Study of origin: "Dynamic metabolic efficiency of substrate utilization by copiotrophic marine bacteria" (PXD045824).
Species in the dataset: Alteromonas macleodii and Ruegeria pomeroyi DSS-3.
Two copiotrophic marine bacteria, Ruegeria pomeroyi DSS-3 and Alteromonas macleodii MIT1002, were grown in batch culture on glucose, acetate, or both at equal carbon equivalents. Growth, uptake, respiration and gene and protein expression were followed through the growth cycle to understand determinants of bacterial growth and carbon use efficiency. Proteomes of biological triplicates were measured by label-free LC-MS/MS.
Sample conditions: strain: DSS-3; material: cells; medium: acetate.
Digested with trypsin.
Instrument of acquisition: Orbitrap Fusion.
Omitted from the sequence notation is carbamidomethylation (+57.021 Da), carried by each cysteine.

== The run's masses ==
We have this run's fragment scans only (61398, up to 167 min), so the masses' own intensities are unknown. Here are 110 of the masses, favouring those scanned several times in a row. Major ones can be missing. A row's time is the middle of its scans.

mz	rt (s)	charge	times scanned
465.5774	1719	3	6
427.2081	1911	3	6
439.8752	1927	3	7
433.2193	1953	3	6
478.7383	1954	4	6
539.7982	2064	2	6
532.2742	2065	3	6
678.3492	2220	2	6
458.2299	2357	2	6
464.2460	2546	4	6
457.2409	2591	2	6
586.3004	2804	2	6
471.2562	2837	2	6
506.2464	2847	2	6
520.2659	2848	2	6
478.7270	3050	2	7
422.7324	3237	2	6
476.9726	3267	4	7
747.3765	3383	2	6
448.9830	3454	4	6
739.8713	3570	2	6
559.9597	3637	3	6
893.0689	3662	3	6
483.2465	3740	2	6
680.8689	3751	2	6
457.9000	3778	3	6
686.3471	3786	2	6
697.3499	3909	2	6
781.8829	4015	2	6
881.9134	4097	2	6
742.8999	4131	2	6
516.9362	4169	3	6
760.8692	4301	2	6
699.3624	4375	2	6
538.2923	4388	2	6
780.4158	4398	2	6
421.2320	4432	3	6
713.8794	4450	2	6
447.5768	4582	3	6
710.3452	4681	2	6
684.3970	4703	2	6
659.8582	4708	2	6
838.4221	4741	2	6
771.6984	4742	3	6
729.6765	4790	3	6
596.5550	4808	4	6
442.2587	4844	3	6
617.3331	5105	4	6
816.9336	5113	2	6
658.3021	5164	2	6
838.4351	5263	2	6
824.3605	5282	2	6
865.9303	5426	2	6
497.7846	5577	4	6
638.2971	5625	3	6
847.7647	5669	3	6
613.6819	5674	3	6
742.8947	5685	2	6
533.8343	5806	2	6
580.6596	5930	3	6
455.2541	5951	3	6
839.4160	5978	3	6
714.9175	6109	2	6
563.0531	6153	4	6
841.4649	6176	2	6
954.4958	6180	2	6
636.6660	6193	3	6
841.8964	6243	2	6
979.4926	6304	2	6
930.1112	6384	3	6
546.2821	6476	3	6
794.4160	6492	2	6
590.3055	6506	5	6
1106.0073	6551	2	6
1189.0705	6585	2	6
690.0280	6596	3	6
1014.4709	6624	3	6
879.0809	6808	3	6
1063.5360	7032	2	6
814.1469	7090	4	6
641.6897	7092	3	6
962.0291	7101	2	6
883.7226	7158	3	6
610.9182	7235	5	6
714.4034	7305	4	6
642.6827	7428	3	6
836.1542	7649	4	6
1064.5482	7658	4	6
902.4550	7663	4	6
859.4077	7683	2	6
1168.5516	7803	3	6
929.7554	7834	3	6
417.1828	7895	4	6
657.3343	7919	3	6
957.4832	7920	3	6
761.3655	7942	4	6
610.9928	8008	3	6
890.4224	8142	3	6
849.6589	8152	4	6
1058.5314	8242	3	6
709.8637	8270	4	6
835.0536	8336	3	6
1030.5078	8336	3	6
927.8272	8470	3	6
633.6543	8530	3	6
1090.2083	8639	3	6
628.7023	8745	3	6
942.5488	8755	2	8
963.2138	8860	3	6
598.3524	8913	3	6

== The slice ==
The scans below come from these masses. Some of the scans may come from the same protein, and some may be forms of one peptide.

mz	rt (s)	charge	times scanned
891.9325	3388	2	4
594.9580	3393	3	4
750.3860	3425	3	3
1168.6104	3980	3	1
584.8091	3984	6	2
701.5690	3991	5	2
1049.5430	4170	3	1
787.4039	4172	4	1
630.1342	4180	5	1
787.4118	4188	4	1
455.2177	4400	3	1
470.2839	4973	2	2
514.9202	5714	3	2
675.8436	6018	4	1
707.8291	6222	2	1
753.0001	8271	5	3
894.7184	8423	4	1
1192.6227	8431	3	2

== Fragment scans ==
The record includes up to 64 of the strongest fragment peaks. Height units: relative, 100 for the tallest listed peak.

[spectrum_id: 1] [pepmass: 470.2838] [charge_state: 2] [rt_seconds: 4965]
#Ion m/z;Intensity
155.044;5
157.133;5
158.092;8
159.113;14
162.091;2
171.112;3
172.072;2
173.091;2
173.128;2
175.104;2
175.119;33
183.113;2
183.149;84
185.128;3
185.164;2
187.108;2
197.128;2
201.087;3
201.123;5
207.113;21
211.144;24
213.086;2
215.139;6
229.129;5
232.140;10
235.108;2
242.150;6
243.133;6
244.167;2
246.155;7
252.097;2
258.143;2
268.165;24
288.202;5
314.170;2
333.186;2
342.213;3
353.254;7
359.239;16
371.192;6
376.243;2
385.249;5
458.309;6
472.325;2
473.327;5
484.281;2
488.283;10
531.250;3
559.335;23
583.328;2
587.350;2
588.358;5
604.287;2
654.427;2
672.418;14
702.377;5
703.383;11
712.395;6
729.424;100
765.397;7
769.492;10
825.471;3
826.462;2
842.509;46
Proposed sequence: PLGLAEIAR
How sure: highly likely
From: Acetolactate synthase small subunit (ilvN, Q5LQB4)
Annotated peaks:
mz,ion
157.133,int LA-CO
158.092,y1-NH3
171.112,int LG
173.091,int AE-CO
175.119,y1
183.149,a2
185.128,int LA
201.087,int AE
211.144,b2
215.139,int EI-CO
229.129,y2-NH3
242.150,int GLA
243.133,int EI
246.155,y2
268.165,b3
314.170,int LAE
342.213,y3-NH3
359.239,y3
371.192,int GLAE
488.283,y4
712.395,y7-NH3
729.424,y7
842.509,y8

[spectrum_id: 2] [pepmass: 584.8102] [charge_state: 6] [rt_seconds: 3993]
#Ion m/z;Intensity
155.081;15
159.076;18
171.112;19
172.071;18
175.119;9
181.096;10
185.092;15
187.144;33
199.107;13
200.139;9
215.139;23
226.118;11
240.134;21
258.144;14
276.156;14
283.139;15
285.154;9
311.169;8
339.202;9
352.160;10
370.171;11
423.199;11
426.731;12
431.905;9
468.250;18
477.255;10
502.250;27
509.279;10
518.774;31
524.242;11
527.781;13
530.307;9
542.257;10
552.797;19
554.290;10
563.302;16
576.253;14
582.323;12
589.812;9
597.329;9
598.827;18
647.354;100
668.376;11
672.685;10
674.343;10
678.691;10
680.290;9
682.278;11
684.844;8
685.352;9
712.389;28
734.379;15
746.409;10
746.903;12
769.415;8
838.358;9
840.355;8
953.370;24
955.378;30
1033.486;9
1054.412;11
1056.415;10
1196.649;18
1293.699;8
Proposed sequence: SAAKPAAATTTTAAVSAPGAGSATPTPPSATKPLPEEK
How sure: highly likely
From: LysM domain/M23/M37 peptidase (SPO2686, Q5LQ10)
Annotated peaks:
mz,ion
159.076,b2
226.118,int APG
240.134,int PAA
258.144,y2-H2O
276.156,y2
283.139,int PGAG
311.169,int PAAA
370.171,int PGAGS
426.731,b10-H2O(2+)
431.905,y12(3+)
477.255,b11-H2O(2+)
502.250,y4
509.279,b6-NH3
527.781,b12-H2O(2+)
563.302,b13-H2O(2+)
582.323,int PPSATK
597.329,b7
598.827,y11(2+)
647.354,y12(2+)
668.376,b8
712.389,y6
746.409,y14(2+)
769.415,b9
1196.649,y11
1293.699,y12

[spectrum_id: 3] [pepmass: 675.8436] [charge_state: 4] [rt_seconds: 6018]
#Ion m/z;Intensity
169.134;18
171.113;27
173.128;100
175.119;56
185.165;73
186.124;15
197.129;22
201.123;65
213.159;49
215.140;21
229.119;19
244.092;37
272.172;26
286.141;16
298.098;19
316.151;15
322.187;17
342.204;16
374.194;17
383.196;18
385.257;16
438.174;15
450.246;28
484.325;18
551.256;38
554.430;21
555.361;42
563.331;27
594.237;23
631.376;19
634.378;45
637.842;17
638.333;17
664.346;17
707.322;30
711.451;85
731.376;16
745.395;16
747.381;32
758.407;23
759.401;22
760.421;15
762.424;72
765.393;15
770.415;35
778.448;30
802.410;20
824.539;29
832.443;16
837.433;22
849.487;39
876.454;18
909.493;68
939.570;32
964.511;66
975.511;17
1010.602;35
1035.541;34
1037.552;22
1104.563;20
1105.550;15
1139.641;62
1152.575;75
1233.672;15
Proposed sequence: HADNLLTVYANVDGIEVNKGDTVSR
How sure: highly likely
From: LysM domain/M23/M37 peptidase (SPO2686, Q5LQ10)
Annotated peaks:
mz,ion
175.119,y1
374.194,b7-H2O(2+)
383.196,b7(2+)
438.174,b4
551.256,b5
637.842,y12(2+)
664.346,b6
745.395,y7-NH3
747.381,b7-H2O
762.424,y7
765.393,b7
837.433,y16(2+)
876.454,y8
975.511,y9
1104.563,y10

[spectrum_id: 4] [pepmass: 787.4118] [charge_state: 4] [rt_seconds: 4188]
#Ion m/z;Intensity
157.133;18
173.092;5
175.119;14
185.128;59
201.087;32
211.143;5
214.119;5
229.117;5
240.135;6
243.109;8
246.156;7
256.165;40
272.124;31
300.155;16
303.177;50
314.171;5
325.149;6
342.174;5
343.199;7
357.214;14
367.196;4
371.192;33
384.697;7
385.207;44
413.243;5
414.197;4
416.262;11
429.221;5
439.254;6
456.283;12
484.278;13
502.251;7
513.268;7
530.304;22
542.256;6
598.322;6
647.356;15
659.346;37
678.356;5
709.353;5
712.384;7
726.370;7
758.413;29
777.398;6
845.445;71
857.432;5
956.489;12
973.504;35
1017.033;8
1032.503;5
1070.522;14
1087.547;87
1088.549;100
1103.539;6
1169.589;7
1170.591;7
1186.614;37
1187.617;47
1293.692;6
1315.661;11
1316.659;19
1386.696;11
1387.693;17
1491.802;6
Relative to scan 2, this peptide measures about 357.20 Da lighter. Shared peaks include that scan's y4, y6, y12 and y12(2+). Moved by the same mass: scan 2's b7 to 240.135 (b3 here).
Proposed sequence: PAAATTTTAAVSAPGAGSATPTPPSATKPLPEEK
How sure: about even
From: LysM domain/M23/M37 peptidase (SPO2686, Q5LQ10), if the peptide is right
Annotated peaks:
mz,ion
240.135,b3
502.251,y4
513.268,b6
647.356,y12(2+)
678.356,y21(3+)
712.384,y6
857.432,b10
956.489,b11
1017.033,y21(2+)
1087.547,y23-NH3(2+)
1293.692,y12
1491.802,y14

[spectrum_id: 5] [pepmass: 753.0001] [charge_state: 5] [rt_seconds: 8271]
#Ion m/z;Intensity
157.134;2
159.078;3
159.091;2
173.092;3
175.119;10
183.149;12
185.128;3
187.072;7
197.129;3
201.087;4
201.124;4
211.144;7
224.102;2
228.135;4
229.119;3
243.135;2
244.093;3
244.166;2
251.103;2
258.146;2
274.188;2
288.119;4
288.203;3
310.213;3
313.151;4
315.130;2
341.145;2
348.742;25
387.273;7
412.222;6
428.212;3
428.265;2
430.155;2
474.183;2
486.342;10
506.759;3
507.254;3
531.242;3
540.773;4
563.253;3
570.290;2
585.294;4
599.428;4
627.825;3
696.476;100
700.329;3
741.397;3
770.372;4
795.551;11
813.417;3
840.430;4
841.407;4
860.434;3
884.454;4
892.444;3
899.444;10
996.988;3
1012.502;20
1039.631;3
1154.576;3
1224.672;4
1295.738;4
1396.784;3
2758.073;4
Proposed sequence: GKNDGIDIAGAPGSAVSAAEAGTVAAITADADQVPIVVIR
How sure: highly likely
From: LysM domain/M23/M37 peptidase (SPO2686, Q5LQ10)
Annotated peaks:
mz,ion
157.134,int IA-CO
159.078,int SA
173.092,int TA
175.119,y1
183.149,int PI-CO
185.128,int IA
187.072,int AD
197.129,int VP
201.087,int AE
201.124,int TV
211.144,int PI
228.135,int QV
229.119,int ID
244.093,int DQ
258.146,int SAV
288.119,int TAD
288.203,y2
310.213,int VPI
313.151,int APGS
315.130,int ADQ
348.742,y6(2+)
387.273,y3
412.222,int PGSAV
430.155,int DADQ
486.342,y4
506.759,b11(2+)
585.294,b6
599.428,y5
696.476,y6
700.329,b7
795.551,y7
813.417,b8
884.454,b9
996.988,b23-H2O(2+)
1012.502,b11
1224.672,y11
1295.738,y12
1396.784,y13

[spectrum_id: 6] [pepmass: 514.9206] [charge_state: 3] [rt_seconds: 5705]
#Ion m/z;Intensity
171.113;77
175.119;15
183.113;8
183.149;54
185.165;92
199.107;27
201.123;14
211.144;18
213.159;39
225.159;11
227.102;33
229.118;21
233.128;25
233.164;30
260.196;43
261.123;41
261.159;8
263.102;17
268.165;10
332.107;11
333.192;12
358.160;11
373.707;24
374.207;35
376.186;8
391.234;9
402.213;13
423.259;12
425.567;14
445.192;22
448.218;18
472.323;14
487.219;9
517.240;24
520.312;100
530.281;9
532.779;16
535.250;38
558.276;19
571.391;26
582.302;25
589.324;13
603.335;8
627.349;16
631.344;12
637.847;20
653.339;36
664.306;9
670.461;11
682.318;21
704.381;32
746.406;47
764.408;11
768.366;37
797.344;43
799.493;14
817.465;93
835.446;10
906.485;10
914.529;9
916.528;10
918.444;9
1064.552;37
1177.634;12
Proposed sequence: KGFDSFDPEPYLK
How sure: almost certain
From: LysM domain/M23/M37 peptidase (SPO2686, Q5LQ10)
Annotated peaks:
mz,ion
260.196,y2
333.192,b3
373.707,y6(2+)
374.207,int PYL
423.259,y3
448.218,b4
487.219,int PEPY
517.240,b5-H2O
520.312,y4
535.250,b5
631.344,y5-H2O
664.306,b6-H2O
682.318,b6
746.406,y6
797.344,b7
Apparently also in the isolation window: VAVPLGTAAHYGFLK (3+), giving b2 171.113, y5 627.349, y6 764.408, y7 835.446, y8 906.485, y10 1064.552, y11 1177.634

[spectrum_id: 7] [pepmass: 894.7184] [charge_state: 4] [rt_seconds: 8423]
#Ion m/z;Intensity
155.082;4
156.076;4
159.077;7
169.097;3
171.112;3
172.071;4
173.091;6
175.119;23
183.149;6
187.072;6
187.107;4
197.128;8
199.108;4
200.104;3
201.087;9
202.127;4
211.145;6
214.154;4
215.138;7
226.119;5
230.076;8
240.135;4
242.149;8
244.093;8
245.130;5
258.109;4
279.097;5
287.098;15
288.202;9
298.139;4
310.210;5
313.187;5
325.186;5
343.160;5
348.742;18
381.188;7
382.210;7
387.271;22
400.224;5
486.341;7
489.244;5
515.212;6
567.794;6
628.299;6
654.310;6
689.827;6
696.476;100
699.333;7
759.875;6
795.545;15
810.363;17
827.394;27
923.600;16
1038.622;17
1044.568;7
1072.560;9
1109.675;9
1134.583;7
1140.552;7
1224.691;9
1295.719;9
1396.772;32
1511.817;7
Compared with scan 5, this peptide measures about 185.12 Da lighter. Shared peaks include scan 5's y3, y4, y6, y6(2+), y7, y11, y12 and y13. Shifted by that mass: scan 5's b7 to 515.212 (b5 here), b8 to 628.299 (b6 here), b9 to 699.333 (b7 here), b11 to 827.394 (b9 here).
Proposed sequence: NDGIDIAGAPGSAVSAAEAGTVAAITADADQVPIVVIR
How sure: highly likely
From: LysM domain/M23/M37 peptidase (SPO2686, Q5LQ10)
Annotated peaks:
mz,ion
155.082,int PG
159.077,int SA
169.097,int AP
171.112,int GI
173.091,int TA
175.119,y1
183.149,int PI-CO
187.072,int AD
187.107,int VS
197.128,int VP
200.104,int AGA
201.087,int AE
211.145,int PI
215.138,int IT
226.119,int GAP
230.076,b2
242.149,int IAG
244.093,int DQ
258.109,int EAG
287.098,b3
288.202,y2
310.210,int VPI
313.187,int IAGA
325.186,int QVP
343.160,int DQV
348.742,y6(2+)
387.271,y3
486.341,y4
515.212,b5
628.299,b6
696.476,y6
699.333,b7
795.545,y7
810.363,b9-NH3
827.394,b9
923.600,y8
1038.622,y9
1109.675,y10
1224.691,y11
1295.719,y12
1396.772,y13

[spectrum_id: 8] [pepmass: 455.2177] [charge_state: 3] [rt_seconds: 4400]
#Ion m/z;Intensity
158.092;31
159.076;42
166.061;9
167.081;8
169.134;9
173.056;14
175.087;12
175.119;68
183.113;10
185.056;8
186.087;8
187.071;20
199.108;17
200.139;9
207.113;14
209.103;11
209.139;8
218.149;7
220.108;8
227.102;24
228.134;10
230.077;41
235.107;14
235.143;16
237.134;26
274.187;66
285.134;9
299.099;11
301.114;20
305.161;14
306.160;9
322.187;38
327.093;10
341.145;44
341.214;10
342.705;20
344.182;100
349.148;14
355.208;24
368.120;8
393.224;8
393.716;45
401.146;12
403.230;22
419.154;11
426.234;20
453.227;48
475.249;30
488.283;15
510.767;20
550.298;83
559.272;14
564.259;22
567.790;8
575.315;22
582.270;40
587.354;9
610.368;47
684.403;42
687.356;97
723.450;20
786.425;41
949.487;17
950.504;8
Proposed sequence: GGDNAYVHFEVR
How sure: almost certain
From: LysM domain/M23/M37 peptidase (SPO2686, Q5LQ10)
Annotated peaks:
mz,ion
158.092,y1-NH3
173.056,int GD
175.119,y1
186.087,int NA
207.113,int AY-CO
209.139,int VH-CO
230.077,b3
235.107,int AY
237.134,int VH
274.187,y2
285.134,int HF
301.114,int DNA
327.093,b4-NH3
344.182,y5(2+)
349.148,int NAY
393.716,y6(2+)
403.230,y3
475.249,y7(2+)
510.767,y8(2+)
550.298,y4
559.272,y9-NH3(2+)
567.790,y9(2+)
687.356,y5
786.425,y6
949.487,y7

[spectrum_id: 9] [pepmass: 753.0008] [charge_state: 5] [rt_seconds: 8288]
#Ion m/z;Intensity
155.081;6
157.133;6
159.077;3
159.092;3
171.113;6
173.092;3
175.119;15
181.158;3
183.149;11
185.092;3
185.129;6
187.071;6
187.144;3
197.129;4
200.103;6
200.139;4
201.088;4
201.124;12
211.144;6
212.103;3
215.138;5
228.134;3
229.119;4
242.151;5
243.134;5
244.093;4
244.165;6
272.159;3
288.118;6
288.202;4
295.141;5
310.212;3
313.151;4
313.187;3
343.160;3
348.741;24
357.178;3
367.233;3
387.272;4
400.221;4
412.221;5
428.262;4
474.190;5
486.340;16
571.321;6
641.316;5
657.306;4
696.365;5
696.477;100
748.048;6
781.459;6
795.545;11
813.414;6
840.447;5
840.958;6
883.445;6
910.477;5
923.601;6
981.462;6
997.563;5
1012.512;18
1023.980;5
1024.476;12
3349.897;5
The same precursor as scan 5 and at about the same time. Recurring here: that scan's b11, y1, y2, y3, y4, y6, y6(2+) and y7.
Proposed sequence: GKNDGIDIAGAPGSAVSAAEAGTVAAITADADQVPIVVIR
How sure: about even
From: LysM domain/M23/M37 peptidase (SPO2686, Q5LQ10), if the peptide is right
Annotated peaks:
mz,ion
155.081,int PG
157.133,int IA-CO
159.077,int SA
171.113,int GI
173.092,int TA
175.119,y1
183.149,int PI-CO
185.129,int IA
187.071,int AD
187.144,int IT-CO
197.129,int VP
200.103,int AGA
200.139,int QV-CO
201.088,int AE
201.124,int TV
211.144,int PI
215.138,int IT
228.134,int QV
229.119,int ID
242.151,int IAG
244.093,int DQ
272.159,int TVA
288.118,int TAD
288.202,y2
310.212,int VPI
313.151,int APGS
313.187,int IAGA
343.160,int DQV
348.741,y6(2+)
357.178,int DIAG
387.272,y3
412.221,int PGSAV
486.340,y4
696.477,y6
795.545,y7
813.414,b8
923.601,y8
1012.512,b11

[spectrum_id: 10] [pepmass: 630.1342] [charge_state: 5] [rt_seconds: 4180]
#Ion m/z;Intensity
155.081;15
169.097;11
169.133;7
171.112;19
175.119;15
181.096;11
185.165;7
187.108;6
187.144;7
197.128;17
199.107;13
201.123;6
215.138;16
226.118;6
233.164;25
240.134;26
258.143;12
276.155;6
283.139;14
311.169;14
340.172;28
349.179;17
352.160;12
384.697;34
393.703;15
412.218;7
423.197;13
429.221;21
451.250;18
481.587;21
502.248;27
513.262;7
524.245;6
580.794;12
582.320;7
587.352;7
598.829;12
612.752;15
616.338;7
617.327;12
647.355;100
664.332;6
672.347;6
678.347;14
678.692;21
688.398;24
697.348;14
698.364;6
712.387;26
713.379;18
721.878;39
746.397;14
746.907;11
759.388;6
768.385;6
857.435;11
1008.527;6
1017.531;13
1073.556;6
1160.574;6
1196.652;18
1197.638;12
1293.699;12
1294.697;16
Against scan 2, this peptide measures about 357.18 Da lighter. The peaks in common include scan 2's y2, y4, y6, y11, y11(2+), y12, y12(2+) and y14(2+).
Proposed sequence: PAAATTTTAAVSAPGAGSATPTPPSATKPLPEEK
How sure: highly likely
From: LysM domain/M23/M37 peptidase (SPO2686, Q5LQ10)
Annotated peaks:
mz,ion
169.097,b2
226.118,int APG
240.134,b3
258.143,y2-H2O
276.155,y2
283.139,int PGAG
311.169,b4
412.218,b5
502.248,y4
513.262,b6
582.320,int PPSATK
598.829,y11(2+)
647.355,y12(2+)
678.347,y21(3+)
697.348,b8-H2O
712.387,y6
746.397,y14(2+)
768.385,b9-H2O
857.435,b10
1008.527,y21-NH3(2+)
1196.652,y11
1293.699,y12
1294.697,y12 13C

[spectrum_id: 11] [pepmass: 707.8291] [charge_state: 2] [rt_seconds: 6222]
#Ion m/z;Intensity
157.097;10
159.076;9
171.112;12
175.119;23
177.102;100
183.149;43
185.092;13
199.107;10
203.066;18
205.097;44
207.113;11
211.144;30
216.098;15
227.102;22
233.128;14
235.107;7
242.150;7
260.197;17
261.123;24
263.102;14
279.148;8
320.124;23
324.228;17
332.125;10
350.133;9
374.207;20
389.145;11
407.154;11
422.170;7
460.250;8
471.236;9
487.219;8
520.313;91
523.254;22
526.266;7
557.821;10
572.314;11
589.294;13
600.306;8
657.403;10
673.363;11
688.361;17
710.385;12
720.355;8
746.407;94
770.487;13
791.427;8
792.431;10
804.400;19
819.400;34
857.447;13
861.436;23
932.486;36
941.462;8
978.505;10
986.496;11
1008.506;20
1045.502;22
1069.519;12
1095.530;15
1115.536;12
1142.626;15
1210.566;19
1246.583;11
Compared with scan 6, this peptide measures about 128.10 Da lighter. Recurring here: scan 6's y2, y4 and y6. Shifted by that mass: scan 6's b3 to 205.097 (b2 here), b4 to 320.124 (b3 here), b5 to 407.154 (b4 here).
Proposed sequence: GFDSFDPEPYLK
How sure: almost certain
From: LysM domain/M23/M37 peptidase (SPO2686, Q5LQ10)
Annotated peaks:
mz,ion
177.102,a2
205.097,b2
260.197,y2
320.124,b3
332.125,int FDS-H2O
350.133,int FDS
374.207,int PYL
389.145,b4-H2O
407.154,b4
487.219,int PEPY
520.313,y4
600.306,int PEPYL
746.407,y6
861.436,y7
1008.506,y8
1095.530,y9
1210.566,y10
Apparently also in the isolation window: DDLFGHAAEVGAHMQEQLR (3+), giving y1 175.119, y5 673.363, y6 804.400, y7 941.462, y9 1069.519

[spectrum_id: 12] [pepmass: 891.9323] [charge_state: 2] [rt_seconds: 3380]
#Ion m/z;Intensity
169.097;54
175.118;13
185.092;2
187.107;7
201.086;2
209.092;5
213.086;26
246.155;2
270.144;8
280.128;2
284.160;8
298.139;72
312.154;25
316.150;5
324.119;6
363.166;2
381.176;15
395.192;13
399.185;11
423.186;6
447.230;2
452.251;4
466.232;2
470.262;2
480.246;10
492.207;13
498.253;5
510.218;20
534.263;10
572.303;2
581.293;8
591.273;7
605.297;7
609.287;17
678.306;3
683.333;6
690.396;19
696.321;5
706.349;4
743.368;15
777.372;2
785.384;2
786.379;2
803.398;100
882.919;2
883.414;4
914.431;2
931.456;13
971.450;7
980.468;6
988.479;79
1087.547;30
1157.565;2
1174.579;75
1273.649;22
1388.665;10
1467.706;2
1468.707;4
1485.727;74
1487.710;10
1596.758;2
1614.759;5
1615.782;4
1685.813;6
Proposed sequence: PAEPDVSVGQPTASSNAR
How sure: almost certain
From: LysM domain/M23/M37 peptidase (SPO2686, Q5LQ10)
Annotated peaks:
mz,ion
169.097,b2
175.118,y1
185.092,int PD-CO
187.107,int VS
201.086,int AE
213.086,int PD
246.155,y2
270.144,a3
280.128,b3-H2O
298.139,b3
312.154,int PDV
395.192,b4
399.185,int PDVS
447.230,y4
466.232,y9(2+)
492.207,b5-H2O
498.253,int PDVSV
510.218,b5
534.263,y5
581.293,a6
591.273,b6-H2O
605.297,y6
609.287,b6
678.306,b7-H2O
696.321,b7
706.349,y7
743.368,y15(2+)
777.372,b8-H2O
785.384,y8-H2O
786.379,y8-NH3
803.398,y8
882.919,precursor-H2O(2+)
883.414,precursor-NH3(2+)
914.431,y9-NH3
931.456,y9
971.450,y10-NH3
980.468,b10
988.479,y10
1087.547,y11
1174.579,y12
1273.649,y13
1388.665,y14
1467.706,y15-H2O
1468.707,y15-NH3
1485.727,y15
1596.758,y16-H2O
1614.759,y16
1685.813,y17

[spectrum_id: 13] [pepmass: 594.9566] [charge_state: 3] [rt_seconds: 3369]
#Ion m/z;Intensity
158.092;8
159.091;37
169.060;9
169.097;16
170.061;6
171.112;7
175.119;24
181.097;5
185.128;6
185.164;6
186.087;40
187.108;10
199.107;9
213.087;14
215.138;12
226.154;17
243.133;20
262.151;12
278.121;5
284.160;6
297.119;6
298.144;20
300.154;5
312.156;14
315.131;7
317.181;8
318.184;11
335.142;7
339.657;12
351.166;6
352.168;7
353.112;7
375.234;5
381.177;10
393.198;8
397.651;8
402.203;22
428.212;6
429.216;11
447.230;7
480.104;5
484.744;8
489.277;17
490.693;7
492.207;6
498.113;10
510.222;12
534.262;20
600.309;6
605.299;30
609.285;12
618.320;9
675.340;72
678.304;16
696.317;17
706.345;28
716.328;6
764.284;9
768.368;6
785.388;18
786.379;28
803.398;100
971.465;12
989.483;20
Same neutral mass as scan 12, at another charge and at about the same time. Shared peaks include scan 12's b6, b7, y1, y4, y5, y6, y7 and y8.
Proposed sequence: PAEPDVSVGQPTASSNAR
How sure: almost certain
From: LysM domain/M23/M37 peptidase (SPO2686, Q5LQ10)
Annotated peaks:
mz,ion
158.092,y1-NH3
169.097,b2
171.112,int PT-CO
175.119,y1
181.097,int PT-H2O
186.087,int GQ
187.108,int VS
199.107,int PT
213.087,int PD
312.156,int PDV
393.198,y8-H2O(2+)
402.203,y8(2+)
429.216,y4-H2O
447.230,y4
492.207,b5-H2O
510.222,b5
534.262,y5
605.299,y6
609.285,b6
678.304,b7-H2O
696.317,b7
706.345,y7
785.388,y8-H2O
786.379,y8-NH3
803.398,y8

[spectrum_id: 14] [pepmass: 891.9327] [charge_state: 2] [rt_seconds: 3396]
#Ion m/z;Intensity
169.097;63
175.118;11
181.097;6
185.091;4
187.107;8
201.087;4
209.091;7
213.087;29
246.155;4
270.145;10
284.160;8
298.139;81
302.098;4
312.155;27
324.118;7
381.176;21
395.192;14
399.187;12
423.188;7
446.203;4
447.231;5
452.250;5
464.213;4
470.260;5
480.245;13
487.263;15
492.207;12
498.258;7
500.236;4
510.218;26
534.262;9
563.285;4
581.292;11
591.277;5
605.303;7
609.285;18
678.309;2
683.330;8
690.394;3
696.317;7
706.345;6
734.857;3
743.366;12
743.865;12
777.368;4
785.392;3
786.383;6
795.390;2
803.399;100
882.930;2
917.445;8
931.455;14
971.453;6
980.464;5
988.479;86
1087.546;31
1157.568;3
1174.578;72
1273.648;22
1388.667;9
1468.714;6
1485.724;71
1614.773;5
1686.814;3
The same precursor as scan 12 and at about the same time. The peaks in common include scan 12's y10, y11, y12, y13, y14, y15, y15(2+) and y16.
Proposed sequence: PAEPDVSVGQPTASSNAR
How sure: almost certain
From: LysM domain/M23/M37 peptidase (SPO2686, Q5LQ10)
Annotated peaks:
mz,ion
169.097,b2
175.118,y1
185.091,int PD-CO
187.107,int VS
201.087,int AE
213.087,int PD
246.155,y2
270.145,a3
298.139,b3
312.155,int PDV
395.192,b4
399.187,int PDVS
447.231,y4
492.207,b5-H2O
498.258,int PDVSV
510.218,b5
534.262,y5
581.292,a6
591.277,b6-H2O
605.303,y6
609.285,b6
678.309,b7-H2O
696.317,b7
706.345,y7
734.857,y15-NH3(2+)
743.366,y15(2+)
743.865,y15(2+) 13C
785.392,y8-H2O
795.390,b8
803.399,y8
882.930,precursor-H2O(2+)
931.455,y9
971.453,y10-NH3
980.464,b10
988.479,y10
1087.546,y11
1174.578,y12
1273.648,y13
1388.667,y14
1485.724,y15
1614.773,y16

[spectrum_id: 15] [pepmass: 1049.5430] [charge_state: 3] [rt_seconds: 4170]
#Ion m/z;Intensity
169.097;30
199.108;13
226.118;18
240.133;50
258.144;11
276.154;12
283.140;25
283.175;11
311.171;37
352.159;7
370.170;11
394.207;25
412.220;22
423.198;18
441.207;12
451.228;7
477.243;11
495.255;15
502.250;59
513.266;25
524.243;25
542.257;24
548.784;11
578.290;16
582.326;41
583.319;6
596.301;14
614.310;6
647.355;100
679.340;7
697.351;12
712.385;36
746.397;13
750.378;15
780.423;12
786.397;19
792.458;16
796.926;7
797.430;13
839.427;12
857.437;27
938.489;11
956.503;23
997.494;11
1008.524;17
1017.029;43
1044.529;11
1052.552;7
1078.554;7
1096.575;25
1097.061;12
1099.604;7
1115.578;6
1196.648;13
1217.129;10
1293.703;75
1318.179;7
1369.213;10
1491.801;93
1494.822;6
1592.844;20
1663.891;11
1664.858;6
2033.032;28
Same neutral mass as scan 10, at another charge and at about the same time. Shared peaks include that scan's b10, y2, y4, y6, y11, y12, y12(2+) and y14(2+).
Proposed sequence: PAAATTTTAAVSAPGAGSATPTPPSATKPLPEEK
How sure: almost certain
From: LysM domain/M23/M37 peptidase (SPO2686, Q5LQ10)
Annotated peaks:
mz,ion
169.097,b2
199.108,int TP
226.118,int APG
240.133,b3
258.144,y2-H2O
276.154,y2
283.140,int PGAG
283.175,a4
311.171,b4
370.170,int PGAGS
394.207,b5-H2O
412.220,b5
441.207,int PGAGSA
495.255,b6-H2O
502.250,y4
513.266,b6
582.326,int PPSATK
596.301,b7-H2O
614.310,b7
647.355,y12(2+)
697.351,b8-H2O
712.385,y6
746.397,y14(2+)
786.397,b9
796.926,y15(2+)
839.427,b10-H2O
857.437,b10
938.489,b11-H2O
956.503,b11
1008.524,y21-NH3(2+)
1017.029,y21(2+)
1052.552,y22(2+)
1096.575,b13-H2O
1099.604,y10
1196.648,y11
1293.703,y12
1491.801,y14
1592.844,y15
1663.891,y16
2033.032,y21

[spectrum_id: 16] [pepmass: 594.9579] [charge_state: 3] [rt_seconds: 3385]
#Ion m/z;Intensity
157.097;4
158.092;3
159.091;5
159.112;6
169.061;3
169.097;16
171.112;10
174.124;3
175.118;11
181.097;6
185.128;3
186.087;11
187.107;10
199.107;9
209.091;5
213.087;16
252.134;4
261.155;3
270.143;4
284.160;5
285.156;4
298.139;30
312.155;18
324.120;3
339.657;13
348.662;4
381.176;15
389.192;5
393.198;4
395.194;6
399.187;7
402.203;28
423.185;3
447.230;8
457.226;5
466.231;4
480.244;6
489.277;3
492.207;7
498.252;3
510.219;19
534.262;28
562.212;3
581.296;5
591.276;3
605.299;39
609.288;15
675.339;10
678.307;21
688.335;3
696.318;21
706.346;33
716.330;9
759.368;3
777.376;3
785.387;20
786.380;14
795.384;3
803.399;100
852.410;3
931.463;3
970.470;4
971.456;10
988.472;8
Same neutral mass as scan 14, at another charge and at about the same time. Recurring here: that scan's y1, y4, y5, y6, y7, y8, y9 and y10.
Proposed sequence: PAEPDVSVGQPTASSNAR
How sure: almost certain
From: LysM domain/M23/M37 peptidase (SPO2686, Q5LQ10)
Annotated peaks:
mz,ion
157.097,int VG
158.092,y1-NH3
159.112,int VS-CO
169.097,b2
171.112,int PT-CO
175.118,y1
181.097,int PT-H2O
186.087,int GQ
187.107,int VS
199.107,int PT
213.087,int PD
270.143,a3
285.156,int VGQ
298.139,b3
312.155,int PDV
393.198,y8-H2O(2+)
395.194,b4
399.187,int PDVS
402.203,y8(2+)
447.230,y4
457.226,y9-H2O(2+)
466.231,y9(2+)
492.207,b5-H2O
498.252,int PDVSV
510.219,b5
534.262,y5
581.296,a6
591.276,b6-H2O
605.299,y6
609.288,b6
678.307,b7-H2O
688.335,y7-H2O
696.318,b7
706.346,y7
777.376,b8-H2O
785.387,y8-H2O
786.380,y8-NH3
795.384,b8
803.399,y8
852.410,b9
931.463,y9
970.470,y10-H2O
971.456,y10-NH3
988.472,y10

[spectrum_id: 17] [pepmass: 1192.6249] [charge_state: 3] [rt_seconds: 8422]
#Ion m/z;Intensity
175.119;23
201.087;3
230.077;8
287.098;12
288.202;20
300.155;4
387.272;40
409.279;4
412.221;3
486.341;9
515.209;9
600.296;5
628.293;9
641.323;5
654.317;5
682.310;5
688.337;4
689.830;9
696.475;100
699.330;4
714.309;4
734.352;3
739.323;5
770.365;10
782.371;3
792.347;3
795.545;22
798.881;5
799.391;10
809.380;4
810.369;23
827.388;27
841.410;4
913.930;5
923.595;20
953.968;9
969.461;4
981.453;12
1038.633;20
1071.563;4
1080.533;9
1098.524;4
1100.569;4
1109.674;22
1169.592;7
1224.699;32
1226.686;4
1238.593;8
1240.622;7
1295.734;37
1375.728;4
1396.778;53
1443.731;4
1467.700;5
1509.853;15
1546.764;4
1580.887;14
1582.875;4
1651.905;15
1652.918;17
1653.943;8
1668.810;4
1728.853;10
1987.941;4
Same neutral mass as scan 7, at another charge and at about the same time. Recurring here: that scan's y6, y7, y8, y9, y10, y11, y12 and y13.
Proposed sequence: NDGIDIAGAPGSAVSAAEAGTVAAITADADQVPIVVIR
How sure: almost certain
From: LysM domain/M23/M37 peptidase (SPO2686, Q5LQ10)
Annotated peaks:
mz,ion
175.119,y1
201.087,int AE
230.077,b2
287.098,b3
288.202,y2
300.155,int DIA
387.272,y3
409.279,int VPIV
412.221,int PGSAV
486.341,y4
515.209,b5
600.296,a6
628.293,b6
682.310,b7-NH3
696.475,y6
699.330,b7
739.323,b8-NH3
795.545,y7
799.391,a9
809.380,b9-H2O
810.369,b9-NH3
827.388,b9
923.595,y8
981.453,b11
1038.633,y9
1109.674,y10
1224.699,y11
1238.593,b14
1295.734,y12
1396.778,y13
1467.700,b17
1509.853,y14
1580.887,y15

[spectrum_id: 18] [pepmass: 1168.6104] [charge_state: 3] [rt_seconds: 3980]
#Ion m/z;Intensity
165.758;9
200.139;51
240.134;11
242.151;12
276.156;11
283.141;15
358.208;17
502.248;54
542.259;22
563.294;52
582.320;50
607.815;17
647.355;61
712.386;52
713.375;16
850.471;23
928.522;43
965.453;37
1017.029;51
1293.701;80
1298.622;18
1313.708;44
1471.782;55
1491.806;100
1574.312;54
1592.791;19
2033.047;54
The same neutral mass as scan 2, at another charge and at about the same time. Recurring here: scan 2's y2, y4, y6, y12 and y12(2+).
Proposed sequence: SAAKPAAATTTTAAVSAPGAGSATPTPPSATKPLPEEK
How sure: about even
From: LysM domain/M23/M37 peptidase (SPO2686, Q5LQ10), if the peptide is right
Annotated peaks:
mz,ion
200.139,int AK
240.134,int PAA
242.151,int AAV
276.156,y2
283.141,int PGAG
358.208,b4
502.248,y4
563.294,b13-H2O(2+)
582.320,int PPSATK
607.815,b14(2+)
647.355,y12(2+)
712.386,y6
1017.029,y21(2+)
1293.701,y12
1313.708,b15
1471.782,b17
1491.806,y14
2033.047,y21

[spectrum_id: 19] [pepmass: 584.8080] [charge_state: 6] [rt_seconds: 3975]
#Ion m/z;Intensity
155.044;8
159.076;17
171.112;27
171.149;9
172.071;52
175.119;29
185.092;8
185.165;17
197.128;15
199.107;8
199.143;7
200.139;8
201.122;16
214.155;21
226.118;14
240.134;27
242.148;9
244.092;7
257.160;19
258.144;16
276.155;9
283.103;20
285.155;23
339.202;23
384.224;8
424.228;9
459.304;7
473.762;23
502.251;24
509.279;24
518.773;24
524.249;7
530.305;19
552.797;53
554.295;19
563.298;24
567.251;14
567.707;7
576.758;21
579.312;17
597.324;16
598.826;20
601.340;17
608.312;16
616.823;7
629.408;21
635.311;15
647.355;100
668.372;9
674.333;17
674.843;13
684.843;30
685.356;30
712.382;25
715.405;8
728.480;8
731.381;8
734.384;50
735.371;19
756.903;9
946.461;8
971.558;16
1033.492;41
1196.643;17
The same precursor as scan 2 and at about the same time. The peaks in common include scan 2's b7, b8, y2, y4, y6, y11, y11(2+) and y12(2+).
Proposed sequence: SAAKPAAATTTTAAVSAPGAGSATPTPPSATKPLPEEK
How sure: about even
From: LysM domain/M23/M37 peptidase (SPO2686, Q5LQ10), if the peptide is right
Annotated peaks:
mz,ion
159.076,b2
226.118,int APG
240.134,int PAA
242.148,int AAV
258.144,y2-H2O
276.155,y2
502.251,y4
509.279,b6-NH3
563.298,b13-H2O(2+)
597.324,b7
598.826,y11(2+)
647.355,y12(2+)
668.372,b8
712.382,y6
1196.643,y11

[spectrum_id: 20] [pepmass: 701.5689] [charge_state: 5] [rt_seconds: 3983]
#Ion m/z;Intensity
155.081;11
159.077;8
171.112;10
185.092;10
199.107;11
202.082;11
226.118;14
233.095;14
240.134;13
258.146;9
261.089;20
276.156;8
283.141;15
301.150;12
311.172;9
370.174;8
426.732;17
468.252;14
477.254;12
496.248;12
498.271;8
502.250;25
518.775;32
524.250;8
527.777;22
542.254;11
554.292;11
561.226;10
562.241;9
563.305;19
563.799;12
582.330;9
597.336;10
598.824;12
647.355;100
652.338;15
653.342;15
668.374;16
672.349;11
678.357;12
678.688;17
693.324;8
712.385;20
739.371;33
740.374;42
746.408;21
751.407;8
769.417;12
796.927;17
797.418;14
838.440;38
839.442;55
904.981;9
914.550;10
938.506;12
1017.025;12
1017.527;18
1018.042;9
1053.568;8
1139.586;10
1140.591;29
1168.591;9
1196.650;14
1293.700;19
Same neutral mass as scan 2, at another charge and at about the same time. Shared peaks include scan 2's y2, y4, y6, y11, y11(2+), y12, y12(2+) and y14(2+).
Proposed sequence: SAAKPAAATTTTAAVSAPGAGSATPTPPSATKPLPEEK
How sure: highly likely
From: LysM domain/M23/M37 peptidase (SPO2686, Q5LQ10)
Annotated peaks:
mz,ion
155.081,int PG
159.077,b2
171.112,int AV
185.092,int PS
199.107,int TP
226.118,int APG
240.134,int PAA
258.146,y2-H2O
276.156,y2
283.141,int PGAG
311.172,int PAAA
370.174,int PGAGS
426.732,b10-H2O(2+)
477.254,b11-H2O(2+)
498.271,y9-NH3(2+)
502.250,y4
527.777,b12-H2O(2+)
563.305,b13-H2O(2+)
563.799,b13-NH3(2+)
597.336,b7
598.824,y11(2+)
647.355,y12(2+)
668.374,b8
678.357,y21(3+)
678.688,y21(3+) 13C
712.385,y6
746.408,y14(2+)
751.407,b9-H2O
769.417,b9
796.927,y15(2+)
1017.025,y21(2+)
1017.527,y21(2+) 13C
1139.586,y37(3+)
1196.650,y11
1293.700,y12

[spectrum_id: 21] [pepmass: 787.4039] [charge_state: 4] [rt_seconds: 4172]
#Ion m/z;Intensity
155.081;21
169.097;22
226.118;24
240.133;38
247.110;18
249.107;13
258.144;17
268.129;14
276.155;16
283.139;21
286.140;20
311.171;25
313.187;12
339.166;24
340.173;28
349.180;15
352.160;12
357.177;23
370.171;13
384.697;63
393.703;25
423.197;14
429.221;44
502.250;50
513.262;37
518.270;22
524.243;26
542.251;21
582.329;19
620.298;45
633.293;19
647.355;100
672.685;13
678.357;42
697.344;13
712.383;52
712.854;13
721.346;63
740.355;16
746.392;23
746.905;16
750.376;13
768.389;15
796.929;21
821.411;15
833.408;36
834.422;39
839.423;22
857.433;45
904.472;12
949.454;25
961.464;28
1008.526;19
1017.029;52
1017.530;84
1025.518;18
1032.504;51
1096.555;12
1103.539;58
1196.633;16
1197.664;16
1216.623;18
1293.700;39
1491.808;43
The same neutral mass as scan 15, in a different charge state and at about the same time. Recurring here: scan 15's y4, y6, y11, y12, y12(2+), y14, y15(2+) and y21(2+).
Proposed sequence: PAAATTTTAAVSAPGAGSATPTPPSATKPLPEEK
How sure: highly likely
From: LysM domain/M23/M37 peptidase (SPO2686, Q5LQ10)
Annotated peaks:
mz,ion
155.081,int PG
169.097,b2
226.118,int APG
240.133,b3
258.144,y2-H2O
276.155,y2
283.139,int PGAG
311.171,b4
357.177,int SATP
370.171,int PGAGS
502.250,y4
513.262,b6
647.355,y12(2+)
678.357,y21(3+)
697.344,b8-H2O
712.383,y6
768.389,b9-H2O
796.929,y15(2+)
839.423,b10-H2O
857.433,b10
904.472,y18(2+)
1008.526,y21-NH3(2+)
1017.029,y21(2+)
1017.530,y21(2+) 13C
1025.518,b12-H2O
1096.555,b13-H2O
1196.633,y11
1216.623,y26(2+)
1293.700,y12
1491.808,y14

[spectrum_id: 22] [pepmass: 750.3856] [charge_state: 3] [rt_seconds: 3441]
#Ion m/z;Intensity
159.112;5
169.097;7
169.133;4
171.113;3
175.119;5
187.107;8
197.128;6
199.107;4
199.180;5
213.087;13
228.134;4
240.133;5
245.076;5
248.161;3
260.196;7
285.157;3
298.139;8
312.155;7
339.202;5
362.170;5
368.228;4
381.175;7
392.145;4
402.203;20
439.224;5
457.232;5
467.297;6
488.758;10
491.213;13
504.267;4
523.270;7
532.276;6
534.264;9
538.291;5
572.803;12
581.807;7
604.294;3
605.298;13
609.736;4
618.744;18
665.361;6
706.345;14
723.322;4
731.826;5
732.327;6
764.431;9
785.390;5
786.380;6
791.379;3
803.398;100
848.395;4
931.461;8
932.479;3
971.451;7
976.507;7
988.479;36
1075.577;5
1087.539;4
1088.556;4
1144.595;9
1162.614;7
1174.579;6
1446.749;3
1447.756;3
Relative to scan 16, this peptide measures about 466.28 Da heavier. Recurring here: scan 16's y1, y5, y6, y7, y8, y8(2+), y9 and y10. Moved by the same mass: scan 16's b3 to 764.431 (b8 here), b5 to 976.507 (b10 here), b6 to 1075.577 (b11 here), b7 to 1162.614 (b12 here).
Proposed sequence: VPAAKPAEPDVSVGQPTASSNAR
How sure: almost certain
From: LysM domain/M23/M37 peptidase (SPO2686, Q5LQ10)
Annotated peaks:
mz,ion
159.112,int VS-CO
169.097,int PA
169.133,a2
171.113,int PT-CO
175.119,y1
187.107,int VS
197.128,b2
199.107,int PT
213.087,int PD
240.133,int PAA
285.157,int VGQ
298.139,int PAE
312.155,int PDV
339.202,b4
368.228,int PAAK
402.203,y8(2+)
457.232,y9-H2O(2+)
467.297,b5
488.758,b10(2+)
534.264,y5
538.291,b11(2+)
572.803,b12-H2O(2+)
581.807,b12(2+)
605.298,y6
706.345,y7
764.431,b8
785.390,y8-H2O
786.380,y8-NH3
803.398,y8
931.461,y9
971.451,y10-NH3
976.507,b10
988.479,y10
1075.577,b11
1087.539,y11
1144.595,b12-H2O
1162.614,b12
1174.579,y12
1446.749,b15
1447.756,b15 13C

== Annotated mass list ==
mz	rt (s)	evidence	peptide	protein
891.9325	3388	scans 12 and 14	PAEPDVSVGQPTASSNAR	LysM domain/M23/M37 peptidase (Q5LQ10)
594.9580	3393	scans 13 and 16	PAEPDVSVGQPTASSNAR	LysM domain/M23/M37 peptidase (Q5LQ10)
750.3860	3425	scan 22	VPAAKPAEPDVSVGQPTASSNAR	LysM domain/M23/M37 peptidase (Q5LQ10)
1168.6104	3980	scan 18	SAAKPAAATTTTAAVSAPGAGSATPTPPSATKPLPEEK (uncertain)	LysM domain/M23/M37 peptidase (Q5LQ10), if the peptide is right
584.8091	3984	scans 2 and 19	SAAKPAAATTTTAAVSAPGAGSATPTPPSATKPLPEEK	LysM domain/M23/M37 peptidase (Q5LQ10)
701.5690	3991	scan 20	SAAKPAAATTTTAAVSAPGAGSATPTPPSATKPLPEEK	LysM domain/M23/M37 peptidase (Q5LQ10)
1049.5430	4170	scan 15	PAAATTTTAAVSAPGAGSATPTPPSATKPLPEEK	LysM domain/M23/M37 peptidase (Q5LQ10)
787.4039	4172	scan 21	PAAATTTTAAVSAPGAGSATPTPPSATKPLPEEK	LysM domain/M23/M37 peptidase (Q5LQ10)
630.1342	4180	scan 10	PAAATTTTAAVSAPGAGSATPTPPSATKPLPEEK	LysM domain/M23/M37 peptidase (Q5LQ10)
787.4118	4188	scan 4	PAAATTTTAAVSAPGAGSATPTPPSATKPLPEEK (uncertain)	LysM domain/M23/M37 peptidase (Q5LQ10), if the peptide is right
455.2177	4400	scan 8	GGDNAYVHFEVR	LysM domain/M23/M37 peptidase (Q5LQ10)
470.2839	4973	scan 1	PLGLAEIAR	ilvN
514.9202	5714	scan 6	KGFDSFDPEPYLK	LysM domain/M23/M37 peptidase (Q5LQ10)
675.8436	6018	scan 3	HADNLLTVYANVDGIEVNKGDTVSR	LysM domain/M23/M37 peptidase (Q5LQ10)
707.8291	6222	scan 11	GFDSFDPEPYLK	LysM domain/M23/M37 peptidase (Q5LQ10)
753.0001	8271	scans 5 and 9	GKNDGIDIAGAPGSAVSAAEAGTVAAITADADQVPIVVIR	LysM domain/M23/M37 peptidase (Q5LQ10)
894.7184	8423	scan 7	NDGIDIAGAPGSAVSAAEAGTVAAITADADQVPIVVIR	LysM domain/M23/M37 peptidase (Q5LQ10)
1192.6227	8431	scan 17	NDGIDIAGAPGSAVSAAEAGTVAAITADADQVPIVVIR	LysM domain/M23/M37 peptidase (Q5LQ10)

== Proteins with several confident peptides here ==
- Scans 2, 3, 5, 6, 7, 8, 10, 11, 12, 13, 14, 15, 16, 17, 20, 21 and 22: 10 peptides of LysM domain/M23/M37 peptidase (SPO2686, Q5LQ10). These scans cover residues 223-283, 299-363 and 372-396 of its 396 residues. Scans 4, 9, 18 and 19 may belong here too.